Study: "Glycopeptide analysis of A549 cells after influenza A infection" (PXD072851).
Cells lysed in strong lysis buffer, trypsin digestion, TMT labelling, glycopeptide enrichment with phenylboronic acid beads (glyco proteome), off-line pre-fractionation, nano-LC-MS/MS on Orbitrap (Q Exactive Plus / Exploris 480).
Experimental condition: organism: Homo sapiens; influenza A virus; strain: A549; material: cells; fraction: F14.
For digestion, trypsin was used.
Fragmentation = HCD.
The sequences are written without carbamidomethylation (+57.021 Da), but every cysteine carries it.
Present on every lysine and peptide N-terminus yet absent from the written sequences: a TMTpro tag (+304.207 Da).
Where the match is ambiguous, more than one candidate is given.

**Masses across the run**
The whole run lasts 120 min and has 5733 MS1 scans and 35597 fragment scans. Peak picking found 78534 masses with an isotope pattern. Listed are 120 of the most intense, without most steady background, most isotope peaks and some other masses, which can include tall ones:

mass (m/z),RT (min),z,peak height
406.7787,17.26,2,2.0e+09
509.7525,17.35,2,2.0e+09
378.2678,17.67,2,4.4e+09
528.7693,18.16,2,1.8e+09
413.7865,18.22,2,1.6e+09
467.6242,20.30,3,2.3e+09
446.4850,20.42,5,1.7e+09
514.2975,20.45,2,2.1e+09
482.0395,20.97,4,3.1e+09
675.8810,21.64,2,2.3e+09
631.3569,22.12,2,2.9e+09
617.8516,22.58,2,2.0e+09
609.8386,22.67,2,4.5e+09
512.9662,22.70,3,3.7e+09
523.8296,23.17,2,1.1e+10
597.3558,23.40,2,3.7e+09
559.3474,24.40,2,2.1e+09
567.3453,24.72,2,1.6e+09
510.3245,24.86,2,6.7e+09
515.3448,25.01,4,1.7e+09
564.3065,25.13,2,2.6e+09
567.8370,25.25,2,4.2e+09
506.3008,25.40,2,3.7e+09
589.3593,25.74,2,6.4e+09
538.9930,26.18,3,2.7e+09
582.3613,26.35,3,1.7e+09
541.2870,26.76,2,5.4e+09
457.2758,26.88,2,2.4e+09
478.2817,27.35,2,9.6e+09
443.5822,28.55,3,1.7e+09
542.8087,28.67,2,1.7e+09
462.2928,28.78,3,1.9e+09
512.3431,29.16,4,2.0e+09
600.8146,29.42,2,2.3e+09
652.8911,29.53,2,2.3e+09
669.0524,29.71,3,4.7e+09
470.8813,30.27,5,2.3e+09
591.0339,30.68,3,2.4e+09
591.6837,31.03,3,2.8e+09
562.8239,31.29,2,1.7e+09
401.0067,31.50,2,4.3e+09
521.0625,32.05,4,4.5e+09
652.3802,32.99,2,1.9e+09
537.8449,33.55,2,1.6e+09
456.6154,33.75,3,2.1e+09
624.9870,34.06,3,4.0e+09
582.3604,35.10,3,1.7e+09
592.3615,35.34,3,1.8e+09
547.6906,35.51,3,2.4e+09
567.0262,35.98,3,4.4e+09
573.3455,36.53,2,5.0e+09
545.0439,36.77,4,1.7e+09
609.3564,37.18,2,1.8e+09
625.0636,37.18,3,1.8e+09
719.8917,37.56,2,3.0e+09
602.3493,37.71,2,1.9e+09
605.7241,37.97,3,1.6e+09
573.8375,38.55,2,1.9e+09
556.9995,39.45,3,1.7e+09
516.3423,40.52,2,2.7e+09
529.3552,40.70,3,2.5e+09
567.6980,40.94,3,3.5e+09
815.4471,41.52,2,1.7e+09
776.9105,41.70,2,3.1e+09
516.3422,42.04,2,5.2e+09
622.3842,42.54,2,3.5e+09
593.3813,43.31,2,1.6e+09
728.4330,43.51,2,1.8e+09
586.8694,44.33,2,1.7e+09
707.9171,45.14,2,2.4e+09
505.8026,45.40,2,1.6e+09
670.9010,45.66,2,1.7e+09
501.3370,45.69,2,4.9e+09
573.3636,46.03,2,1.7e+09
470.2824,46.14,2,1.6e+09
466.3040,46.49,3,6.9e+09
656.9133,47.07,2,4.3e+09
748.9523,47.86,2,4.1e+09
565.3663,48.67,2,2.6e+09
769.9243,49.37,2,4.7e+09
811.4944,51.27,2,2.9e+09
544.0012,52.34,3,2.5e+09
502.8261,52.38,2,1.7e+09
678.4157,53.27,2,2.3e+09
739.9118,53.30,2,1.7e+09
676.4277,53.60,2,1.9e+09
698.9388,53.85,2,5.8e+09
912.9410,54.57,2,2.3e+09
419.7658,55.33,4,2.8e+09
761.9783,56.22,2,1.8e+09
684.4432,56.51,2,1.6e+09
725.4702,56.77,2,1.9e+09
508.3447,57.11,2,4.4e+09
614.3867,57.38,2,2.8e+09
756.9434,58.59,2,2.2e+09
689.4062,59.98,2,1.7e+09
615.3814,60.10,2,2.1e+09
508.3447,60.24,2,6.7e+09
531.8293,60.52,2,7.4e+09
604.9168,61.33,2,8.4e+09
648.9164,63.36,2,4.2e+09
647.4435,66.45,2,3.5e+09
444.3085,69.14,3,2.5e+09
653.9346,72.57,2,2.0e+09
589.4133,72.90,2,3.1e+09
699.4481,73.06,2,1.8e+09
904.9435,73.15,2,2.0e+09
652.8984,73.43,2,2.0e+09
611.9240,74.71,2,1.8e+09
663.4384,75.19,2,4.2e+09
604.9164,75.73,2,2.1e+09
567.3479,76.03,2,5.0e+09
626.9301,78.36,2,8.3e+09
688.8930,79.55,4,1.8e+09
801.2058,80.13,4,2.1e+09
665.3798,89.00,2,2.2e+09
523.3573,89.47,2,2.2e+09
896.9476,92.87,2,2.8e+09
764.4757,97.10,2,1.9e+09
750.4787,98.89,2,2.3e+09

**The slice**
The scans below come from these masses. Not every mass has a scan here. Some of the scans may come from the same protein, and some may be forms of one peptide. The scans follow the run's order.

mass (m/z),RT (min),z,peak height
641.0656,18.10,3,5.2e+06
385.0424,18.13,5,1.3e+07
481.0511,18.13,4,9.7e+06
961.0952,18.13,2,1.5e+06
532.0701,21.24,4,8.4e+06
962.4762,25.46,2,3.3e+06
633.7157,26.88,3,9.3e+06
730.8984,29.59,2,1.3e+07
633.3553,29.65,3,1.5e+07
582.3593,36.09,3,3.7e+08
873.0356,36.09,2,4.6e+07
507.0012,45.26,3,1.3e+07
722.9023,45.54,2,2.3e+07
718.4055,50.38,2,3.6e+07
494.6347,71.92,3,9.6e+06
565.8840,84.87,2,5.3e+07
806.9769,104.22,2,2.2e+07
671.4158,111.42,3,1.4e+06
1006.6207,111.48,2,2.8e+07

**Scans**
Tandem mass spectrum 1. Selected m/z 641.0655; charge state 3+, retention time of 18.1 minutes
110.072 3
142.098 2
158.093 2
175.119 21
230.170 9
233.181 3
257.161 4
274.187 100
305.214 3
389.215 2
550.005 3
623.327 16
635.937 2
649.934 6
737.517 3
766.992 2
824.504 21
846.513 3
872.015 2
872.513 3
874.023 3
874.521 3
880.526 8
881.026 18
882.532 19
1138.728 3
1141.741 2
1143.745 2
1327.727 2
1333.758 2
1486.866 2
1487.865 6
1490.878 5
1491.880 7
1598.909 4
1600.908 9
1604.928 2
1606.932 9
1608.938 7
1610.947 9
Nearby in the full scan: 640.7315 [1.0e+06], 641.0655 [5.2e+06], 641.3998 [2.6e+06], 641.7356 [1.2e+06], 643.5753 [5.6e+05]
Peaks accounted for: [(110.072, "imm H"), (158.093, "y1-NH3"), (175.119, "y1"), (257.161, "y2-NH3"), (274.187, "y2"), (305.214, "cleaved tag"), (389.215, "y3"), (623.327, "y5"), (649.934, "b3^2"), (737.517, "b1"), (766.992, "b5^2"), (824.504, "b6^2")]
Top hit: KKEPHDVR (confidence 99%)

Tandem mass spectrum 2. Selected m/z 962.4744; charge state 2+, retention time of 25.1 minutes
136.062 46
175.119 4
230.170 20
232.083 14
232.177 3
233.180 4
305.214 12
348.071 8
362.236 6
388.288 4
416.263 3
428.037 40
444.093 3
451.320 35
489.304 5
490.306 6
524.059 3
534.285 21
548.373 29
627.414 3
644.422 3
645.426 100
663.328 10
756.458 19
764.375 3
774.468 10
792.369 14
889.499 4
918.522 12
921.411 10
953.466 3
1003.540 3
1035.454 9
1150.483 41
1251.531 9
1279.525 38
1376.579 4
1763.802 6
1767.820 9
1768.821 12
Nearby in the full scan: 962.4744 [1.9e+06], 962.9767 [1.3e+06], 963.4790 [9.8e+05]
Peaks accounted for: [(305.214, "cleaved tag"), (362.236, "b1"), (451.320, "y1"), (534.285, "b3"), (548.373, "y2"), (627.414, "y3-H2O"), (645.426, "y3"), (663.328, "b4"), (756.458, "y4-H2O"), (764.375, "a5"), (774.468, "y4"), (792.369, "b5"), (889.499, "y5"), (921.411, "b6"), (953.466, "precursor-H2O^2"), (1003.540, "y6"), (1035.454, "b7"), (1150.483, "b8"), (1251.531, "a9"), (1279.525, "b9"), (1376.579, "b10")]
Top hit: GGDEEENDEPPK (confidence 99%)

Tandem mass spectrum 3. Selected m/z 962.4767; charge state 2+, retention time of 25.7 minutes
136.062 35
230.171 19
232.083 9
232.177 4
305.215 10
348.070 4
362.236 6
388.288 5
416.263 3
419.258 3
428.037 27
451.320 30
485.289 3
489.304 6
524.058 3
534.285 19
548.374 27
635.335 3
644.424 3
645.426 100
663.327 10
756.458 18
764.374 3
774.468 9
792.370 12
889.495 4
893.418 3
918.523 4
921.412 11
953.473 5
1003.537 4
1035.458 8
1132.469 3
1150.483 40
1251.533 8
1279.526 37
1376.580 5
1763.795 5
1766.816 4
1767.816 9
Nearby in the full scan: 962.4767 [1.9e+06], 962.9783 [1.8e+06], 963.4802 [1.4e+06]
Same precursor as scan 2. Recurring here: that scan's b9, b10, y1, y2, y3, y4, y5 and y6.
Peaks accounted for: [(305.215, "cleaved tag"), (362.236, "b1"), (419.258, "b2"), (451.320, "y1"), (534.285, "b3"), (548.374, "y2"), (635.335, "a4"), (645.426, "y3"), (663.327, "b4"), (756.458, "y4-H2O"), (764.374, "a5"), (774.468, "y4"), (792.370, "b5"), (889.495, "y5"), (893.418, "a6"), (921.412, "b6"), (953.473, "precursor-H2O^2"), (1003.537, "y6"), (1035.458, "b7"), (1132.469, "b8-H2O"), (1150.483, "b8"), (1251.533, "a9"), (1279.526, "b9"), (1376.580, "b10")]
Top hit: GGDEEENDEPPK (confidence 99%)

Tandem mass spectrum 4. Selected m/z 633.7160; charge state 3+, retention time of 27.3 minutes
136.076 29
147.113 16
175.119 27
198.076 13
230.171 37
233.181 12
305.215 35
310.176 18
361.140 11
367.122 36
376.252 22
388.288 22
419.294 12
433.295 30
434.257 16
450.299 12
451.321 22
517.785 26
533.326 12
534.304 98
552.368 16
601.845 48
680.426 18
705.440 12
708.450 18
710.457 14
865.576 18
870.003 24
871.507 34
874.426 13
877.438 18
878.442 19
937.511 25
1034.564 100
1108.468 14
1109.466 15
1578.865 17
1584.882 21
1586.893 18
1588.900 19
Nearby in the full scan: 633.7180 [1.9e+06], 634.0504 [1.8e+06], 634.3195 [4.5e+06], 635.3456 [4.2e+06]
Peaks accounted for: [(305.215, "cleaved tag"), (376.252, "b1"), (433.295, "b3^2"), (451.321, "y1"), (517.785, "y7^2"), (552.368, "y2"), (601.845, "b6-NH3^2"), (680.426, "y4"), (865.576, "b3"), (937.511, "y6"), (1034.564, "y7")]
Top hit: AGKPPCGATK (confidence 99%)

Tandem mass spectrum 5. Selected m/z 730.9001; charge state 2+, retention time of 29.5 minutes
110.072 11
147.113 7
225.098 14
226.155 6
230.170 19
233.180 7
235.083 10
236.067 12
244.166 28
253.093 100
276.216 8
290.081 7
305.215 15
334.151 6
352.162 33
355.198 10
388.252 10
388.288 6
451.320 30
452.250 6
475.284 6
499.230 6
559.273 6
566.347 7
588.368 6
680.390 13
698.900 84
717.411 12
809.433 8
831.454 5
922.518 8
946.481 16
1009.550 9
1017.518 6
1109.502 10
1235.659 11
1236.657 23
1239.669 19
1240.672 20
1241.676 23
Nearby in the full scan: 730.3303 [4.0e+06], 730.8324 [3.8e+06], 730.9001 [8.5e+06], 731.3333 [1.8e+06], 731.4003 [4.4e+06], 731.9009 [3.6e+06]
Peaks accounted for: [(305.215, "cleaved tag"), (451.320, "y1"), (452.250, "b1"), (475.284, "b2-CH4SO"), (566.347, "y2"), (588.368, "b3-CH4SO"), (680.390, "y3"), (698.900, "precursor-CH4SO^2"), (717.411, "b4-CH4SO"), (809.433, "y4"), (831.454, "b5-CH4SO"), (922.518, "y5"), (946.481, "b6-CH4SO"), (1009.550, "y6")]
Top hit: M[+15.9949]SLENDK (confidence 90%)

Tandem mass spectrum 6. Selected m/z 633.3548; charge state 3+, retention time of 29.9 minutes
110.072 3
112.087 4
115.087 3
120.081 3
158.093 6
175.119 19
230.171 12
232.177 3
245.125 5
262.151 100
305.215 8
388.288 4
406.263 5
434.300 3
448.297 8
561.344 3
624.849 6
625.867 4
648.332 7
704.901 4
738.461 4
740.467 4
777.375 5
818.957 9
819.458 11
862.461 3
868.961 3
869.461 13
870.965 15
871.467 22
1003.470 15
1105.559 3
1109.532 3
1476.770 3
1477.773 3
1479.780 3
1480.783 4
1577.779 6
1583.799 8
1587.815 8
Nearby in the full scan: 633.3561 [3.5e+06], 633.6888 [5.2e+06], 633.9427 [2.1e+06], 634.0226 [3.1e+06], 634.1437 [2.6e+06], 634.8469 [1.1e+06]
Peaks accounted for: [(112.087, "imm R-NH3"), (158.093, "y1-NH3"), (175.119, "y1"), (245.125, "y2-NH3"), (262.151, "y2"), (305.215, "cleaved tag"), (406.263, "b1"), (448.297, "b3^2"), (561.344, "b5^2"), (625.867, "b6^2"), (648.332, "y6"), (704.901, "b8^2"), (777.375, "y7"), (818.957, "b10^2"), (819.458, "b10^2 iso1"), (1003.470, "y9")]
Top hit: TGKPEEASLDSR (confidence 99%)

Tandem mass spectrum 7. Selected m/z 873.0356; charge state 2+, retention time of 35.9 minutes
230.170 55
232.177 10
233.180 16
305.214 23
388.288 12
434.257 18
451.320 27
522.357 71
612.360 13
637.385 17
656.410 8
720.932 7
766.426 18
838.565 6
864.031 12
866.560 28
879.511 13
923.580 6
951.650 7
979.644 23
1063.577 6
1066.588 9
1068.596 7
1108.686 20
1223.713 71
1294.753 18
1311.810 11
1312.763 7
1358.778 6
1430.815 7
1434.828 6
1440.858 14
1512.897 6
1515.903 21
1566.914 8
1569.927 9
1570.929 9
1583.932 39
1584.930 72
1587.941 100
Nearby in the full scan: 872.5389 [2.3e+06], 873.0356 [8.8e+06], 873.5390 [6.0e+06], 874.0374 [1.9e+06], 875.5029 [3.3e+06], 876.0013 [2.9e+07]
Peaks accounted for: [(305.214, "cleaved tag"), (434.257, "b1"), (451.320, "y1"), (522.357, "y2"), (612.360, "b5^2"), (637.385, "y3"), (656.410, "y6^2"), (766.426, "y4"), (838.565, "a2"), (864.031, "precursor-H2O^2"), (866.560, "b2"), (879.511, "y5"), (951.650, "a3"), (979.644, "b3"), (1108.686, "b4"), (1223.713, "b5"), (1294.753, "b6"), (1311.810, "y6")]
Top hit: EKIEDAK (confidence 99%)

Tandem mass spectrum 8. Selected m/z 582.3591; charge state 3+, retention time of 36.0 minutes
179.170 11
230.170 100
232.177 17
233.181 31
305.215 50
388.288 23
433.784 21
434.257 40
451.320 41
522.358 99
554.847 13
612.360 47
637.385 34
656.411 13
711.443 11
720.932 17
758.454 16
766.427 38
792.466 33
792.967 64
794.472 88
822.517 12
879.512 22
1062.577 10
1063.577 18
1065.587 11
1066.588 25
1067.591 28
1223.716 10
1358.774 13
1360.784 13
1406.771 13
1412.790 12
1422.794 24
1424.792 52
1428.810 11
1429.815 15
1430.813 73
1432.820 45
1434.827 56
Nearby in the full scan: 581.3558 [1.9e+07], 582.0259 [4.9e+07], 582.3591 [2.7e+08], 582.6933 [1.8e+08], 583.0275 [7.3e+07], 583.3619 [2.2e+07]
Same neutral mass as scan 7, in a different charge state and at about the same time. Shared peaks include that scan's b5, b5^2, y1, y2, y3, y4, y5 and y6^2.
Peaks accounted for: [(305.215, "cleaved tag"), (433.784, "b2^2"), (434.257, "b1"), (451.320, "y1"), (522.358, "y2"), (554.847, "b4^2"), (612.360, "b5^2"), (637.385, "y3"), (656.411, "y6^2"), (766.427, "y4"), (879.512, "y5"), (1223.716, "b5")]
Top hit: EKIEDAK (confidence 99%)

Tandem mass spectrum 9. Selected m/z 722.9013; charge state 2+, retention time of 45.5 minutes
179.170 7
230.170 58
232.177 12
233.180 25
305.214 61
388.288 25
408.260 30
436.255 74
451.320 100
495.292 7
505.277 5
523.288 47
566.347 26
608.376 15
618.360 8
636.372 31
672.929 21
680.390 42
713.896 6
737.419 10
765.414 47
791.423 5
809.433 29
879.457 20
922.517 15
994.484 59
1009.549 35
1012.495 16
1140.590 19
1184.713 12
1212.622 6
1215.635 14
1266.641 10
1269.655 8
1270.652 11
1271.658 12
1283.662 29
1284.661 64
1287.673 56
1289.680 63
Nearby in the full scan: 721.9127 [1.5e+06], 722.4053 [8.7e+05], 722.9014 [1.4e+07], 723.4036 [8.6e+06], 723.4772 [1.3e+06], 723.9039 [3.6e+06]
Compared with scan 5, this peptide measures about 16.00 Da lighter. Shared peaks include scan 5's y1, y2, y3, y4, y5 and y6. Moved by the same mass: that scan's b1 to 436.255.
Peaks accounted for: [(305.214, "cleaved tag"), (408.260, "a1"), (436.255, "b1"), (451.320, "y1"), (495.292, "a2"), (505.277, "y6^2"), (523.288, "b2"), (566.347, "y2"), (608.376, "a3"), (618.360, "b3-H2O"), (636.372, "b3"), (680.390, "y3"), (713.896, "precursor-H2O^2"), (737.419, "a4"), (765.414, "b4"), (791.423, "y4-H2O"), (809.433, "y4"), (879.457, "b5"), (922.517, "y5"), (994.484, "b6"), (1009.549, "y6")]
Top hit: MSLENDK (confidence 99%)

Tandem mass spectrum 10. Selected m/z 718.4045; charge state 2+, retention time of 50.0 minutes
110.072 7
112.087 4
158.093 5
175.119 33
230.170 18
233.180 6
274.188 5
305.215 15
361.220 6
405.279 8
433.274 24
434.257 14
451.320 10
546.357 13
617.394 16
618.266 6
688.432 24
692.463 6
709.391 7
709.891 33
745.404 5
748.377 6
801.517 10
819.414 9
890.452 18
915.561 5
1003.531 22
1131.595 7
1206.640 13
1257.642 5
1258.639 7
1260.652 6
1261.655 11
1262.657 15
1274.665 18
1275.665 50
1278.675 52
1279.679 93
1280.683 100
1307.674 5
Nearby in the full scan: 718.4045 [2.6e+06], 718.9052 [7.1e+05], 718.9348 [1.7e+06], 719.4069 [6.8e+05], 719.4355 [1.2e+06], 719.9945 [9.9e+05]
Peaks accounted for: [(112.087, "imm R-NH3"), (158.093, "y1-NH3"), (175.119, "y1"), (274.188, "y2"), (305.215, "cleaved tag"), (361.220, "y3"), (405.279, "a1"), (433.274, "b1"), (546.357, "b2"), (617.394, "b3"), (618.266, "y5-NH3"), (688.432, "b4"), (709.891, "precursor-NH3^2"), (748.377, "y6"), (801.517, "b5"), (819.414, "y7"), (890.452, "y8"), (915.561, "b6"), (1003.531, "y9")]
Top hit: QLAALNCSVR (confidence 99%)

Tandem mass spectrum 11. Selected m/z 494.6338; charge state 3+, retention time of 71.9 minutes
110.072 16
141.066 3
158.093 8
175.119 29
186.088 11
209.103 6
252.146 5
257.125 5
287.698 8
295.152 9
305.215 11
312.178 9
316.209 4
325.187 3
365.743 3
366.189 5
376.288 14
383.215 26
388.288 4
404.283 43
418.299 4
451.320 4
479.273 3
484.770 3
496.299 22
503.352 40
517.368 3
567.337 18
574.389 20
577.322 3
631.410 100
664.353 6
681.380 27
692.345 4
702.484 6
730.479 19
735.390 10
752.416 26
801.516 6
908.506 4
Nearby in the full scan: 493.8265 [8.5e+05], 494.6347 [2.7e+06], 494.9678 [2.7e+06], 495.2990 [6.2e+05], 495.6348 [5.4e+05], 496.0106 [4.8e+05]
Peaks accounted for: [(110.072, "imm H"), (158.093, "y1-NH3"), (175.119, "y1"), (186.088, "AN internal"), (209.103, "AH internal"), (257.125, "ANA internal"), (295.152, "y2-NH3"), (305.215, "cleaved tag"), (312.178, "y2"), (366.189, "y3-NH3"), (376.288, "a1"), (383.215, "y3"), (404.283, "b1"), (479.273, "y4-NH3"), (496.299, "y4"), (503.352, "b2"), (567.337, "y5"), (574.389, "b3"), (631.410, "b4"), (664.353, "y6-NH3"), (681.380, "y6"), (702.484, "a5"), (730.479, "b5"), (735.390, "y7-NH3"), (752.416, "y7"), (801.516, "b6"), (908.506, "y9")]
Top hit: VVAGVANALAHR (confidence 99%)

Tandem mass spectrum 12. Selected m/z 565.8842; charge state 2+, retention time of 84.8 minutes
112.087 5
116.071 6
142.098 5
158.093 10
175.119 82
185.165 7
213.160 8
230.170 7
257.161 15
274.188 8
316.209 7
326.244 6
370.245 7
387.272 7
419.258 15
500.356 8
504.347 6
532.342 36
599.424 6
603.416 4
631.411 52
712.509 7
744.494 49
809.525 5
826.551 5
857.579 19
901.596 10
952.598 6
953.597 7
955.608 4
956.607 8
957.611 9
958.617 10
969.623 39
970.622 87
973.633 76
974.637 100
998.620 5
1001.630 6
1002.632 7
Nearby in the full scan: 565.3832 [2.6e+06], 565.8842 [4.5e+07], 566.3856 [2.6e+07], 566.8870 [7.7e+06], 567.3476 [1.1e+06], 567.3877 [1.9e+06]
Peaks accounted for: [(112.087, "imm R-NH3"), (158.093, "y1-NH3"), (175.119, "y1"), (185.165, "LV-CO internal"), (213.160, "LV internal"), (257.161, "y2-NH3"), (274.188, "y2"), (326.244, "LVL internal"), (370.245, "y3-NH3"), (387.272, "y3"), (419.258, "b1"), (500.356, "y4"), (504.347, "a2"), (532.342, "b2"), (599.424, "y5"), (603.416, "a3"), (631.411, "b3"), (712.509, "y6"), (744.494, "b4"), (857.579, "b5")]
Top hit: NLVLLVR (confidence 99%)

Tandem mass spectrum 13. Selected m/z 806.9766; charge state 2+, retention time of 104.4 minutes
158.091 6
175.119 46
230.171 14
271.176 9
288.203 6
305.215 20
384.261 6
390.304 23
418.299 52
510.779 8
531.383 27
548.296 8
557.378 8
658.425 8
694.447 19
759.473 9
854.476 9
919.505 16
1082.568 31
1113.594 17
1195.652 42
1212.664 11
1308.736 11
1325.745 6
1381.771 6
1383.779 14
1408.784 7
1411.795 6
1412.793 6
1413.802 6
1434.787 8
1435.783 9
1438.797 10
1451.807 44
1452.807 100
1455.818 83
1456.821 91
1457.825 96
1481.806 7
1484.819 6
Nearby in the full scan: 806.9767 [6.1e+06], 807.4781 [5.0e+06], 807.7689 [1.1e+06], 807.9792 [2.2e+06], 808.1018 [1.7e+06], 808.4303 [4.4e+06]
Peaks accounted for: [(158.091, "y1-NH3"), (175.119, "y1"), (271.176, "y2-NH3"), (288.203, "y2"), (305.215, "cleaved tag"), (384.261, "y3-NH3"), (390.304, "a1"), (418.299, "b1"), (531.383, "b2"), (557.378, "y5"), (658.425, "y6"), (694.447, "b3"), (759.473, "y7"), (854.476, "b4"), (919.505, "y8"), (1082.568, "y9"), (1113.594, "b7"), (1195.652, "y10"), (1212.664, "b8"), (1325.745, "b9")]
Top hit: LLYCTTGVLLR (confidence 99%)

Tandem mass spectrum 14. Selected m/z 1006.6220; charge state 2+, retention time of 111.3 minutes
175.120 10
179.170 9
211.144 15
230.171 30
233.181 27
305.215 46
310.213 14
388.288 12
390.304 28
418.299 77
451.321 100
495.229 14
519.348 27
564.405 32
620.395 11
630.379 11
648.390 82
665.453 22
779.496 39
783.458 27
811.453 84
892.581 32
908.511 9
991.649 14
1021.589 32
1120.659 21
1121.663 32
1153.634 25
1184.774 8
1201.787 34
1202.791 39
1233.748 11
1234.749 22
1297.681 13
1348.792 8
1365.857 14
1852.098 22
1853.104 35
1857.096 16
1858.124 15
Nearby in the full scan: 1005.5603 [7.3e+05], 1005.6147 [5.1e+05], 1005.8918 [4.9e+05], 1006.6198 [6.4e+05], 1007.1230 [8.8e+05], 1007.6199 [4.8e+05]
Peaks accounted for: [(211.144, "PL internal"), (305.215, "cleaved tag"), (310.213, "PLV internal"), (390.304, "a1"), (418.299, "b1"), (451.321, "y1"), (519.348, "b2"), (564.405, "y2"), (620.395, "a3"), (630.379, "b3-H2O"), (648.390, "b3"), (665.453, "y3"), (779.496, "y4"), (783.458, "a4"), (811.453, "b4"), (892.581, "y5"), (908.511, "b5"), (991.649, "y6"), (1021.589, "b6"), (1120.659, "b7"), (1201.787, "y8"), (1202.791, "y8 iso1"), (1233.748, "b8")]
Top hit: LTEYPLVINTLK (confidence 99%)

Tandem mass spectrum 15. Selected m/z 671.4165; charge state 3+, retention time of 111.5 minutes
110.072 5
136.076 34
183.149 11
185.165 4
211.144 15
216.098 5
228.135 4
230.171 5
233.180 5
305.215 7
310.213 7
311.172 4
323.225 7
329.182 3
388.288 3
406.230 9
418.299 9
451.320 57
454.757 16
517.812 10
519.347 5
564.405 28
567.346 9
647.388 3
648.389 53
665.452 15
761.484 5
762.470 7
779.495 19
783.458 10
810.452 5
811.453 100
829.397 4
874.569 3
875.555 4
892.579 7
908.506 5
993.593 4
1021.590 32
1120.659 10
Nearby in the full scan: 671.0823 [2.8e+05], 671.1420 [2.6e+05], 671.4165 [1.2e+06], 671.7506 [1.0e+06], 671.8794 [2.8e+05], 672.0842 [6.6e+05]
The same neutral mass as scan 14, at another charge and at about the same time. The peaks in common include scan 14's b5, b6, b7, y1, y2, y3, y4 and y5.
Peaks accounted for: [(136.076, "imm Y"), (183.149, "PL-CO internal"), (211.144, "PL internal"), (216.098, "NT internal"), (228.135, "IN internal"), (305.215, "cleaved tag"), (310.213, "PLV internal"), (311.172, "INT-H2O internal"), (329.182, "INT internal"), (418.299, "b1"), (451.320, "y1"), (519.347, "b2"), (564.405, "y2"), (648.389, "b3"), (665.452, "y3"), (761.484, "y4-H2O"), (762.470, "y4-NH3"), (779.495, "y4"), (783.458, "a4"), (811.453, "b4"), (874.569, "y5-H2O"), (875.555, "y5-NH3"), (892.579, "y5"), (908.506, "b5"), (993.593, "a6"), (1021.590, "b6"), (1120.659, "b7")]
Top hit: LTEYPLVINTLK (confidence 99%)

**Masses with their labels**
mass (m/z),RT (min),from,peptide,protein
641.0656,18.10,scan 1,KKEPHDVR,DHX29
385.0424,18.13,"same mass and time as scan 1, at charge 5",KKEPHDVR,DHX29
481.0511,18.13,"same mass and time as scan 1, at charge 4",KKEPHDVR,DHX29
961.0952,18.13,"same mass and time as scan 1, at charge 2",KKEPHDVR,DHX29
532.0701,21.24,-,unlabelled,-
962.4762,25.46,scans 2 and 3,GGDEEENDEPPK,NUP50
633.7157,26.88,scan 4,AGKPPCGATK,RTF2
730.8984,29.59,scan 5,M[+15.9949]SLENDK,DHX29
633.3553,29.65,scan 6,TGKPEEASLDSR,RTF2
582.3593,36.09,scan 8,EKIEDAK,NASP
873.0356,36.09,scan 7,EKIEDAK,NASP
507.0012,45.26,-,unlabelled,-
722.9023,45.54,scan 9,MSLENDK,DHX29
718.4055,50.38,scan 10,QLAALNCSVR,NUP50
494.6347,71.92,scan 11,VVAGVANALAHR,"HBB of Bos taurus (or a close relative), a contaminant"
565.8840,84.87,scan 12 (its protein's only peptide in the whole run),NLVLLVR,MRPL46 (rests on one peptide)
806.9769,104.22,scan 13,LLYCTTGVLLR,DHX29 (or a close relative)
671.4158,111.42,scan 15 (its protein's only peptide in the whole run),LTEYPLVINTLK,DPY19L1 (rests on one peptide)
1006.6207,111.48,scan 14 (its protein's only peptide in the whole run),LTEYPLVINTLK,DPY19L1 (rests on one peptide)

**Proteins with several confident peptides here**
- Scans 1, 5, 9 and 13: 3 peptides of ATP-dependent RNA helicase DHX29 (DHX29, Q7Z478). These scans cover residues 358-365, 675-685 and 1349-1355 of its 1369 residues. 1 of the peptides could also come from a close relative.
- Scans 2, 3 and 10: 2 peptides of Nuclear pore complex protein Nup50 (NUP50, Q9UKX7). These scans cover residues 159-168 and 335-346 of its 468 residues.
- Scans 4 and 6: 2 peptides of Replication termination factor 2 (RTF2, Q9BY42). These scans cover residues 225-236 and 257-266 of its 306 residues.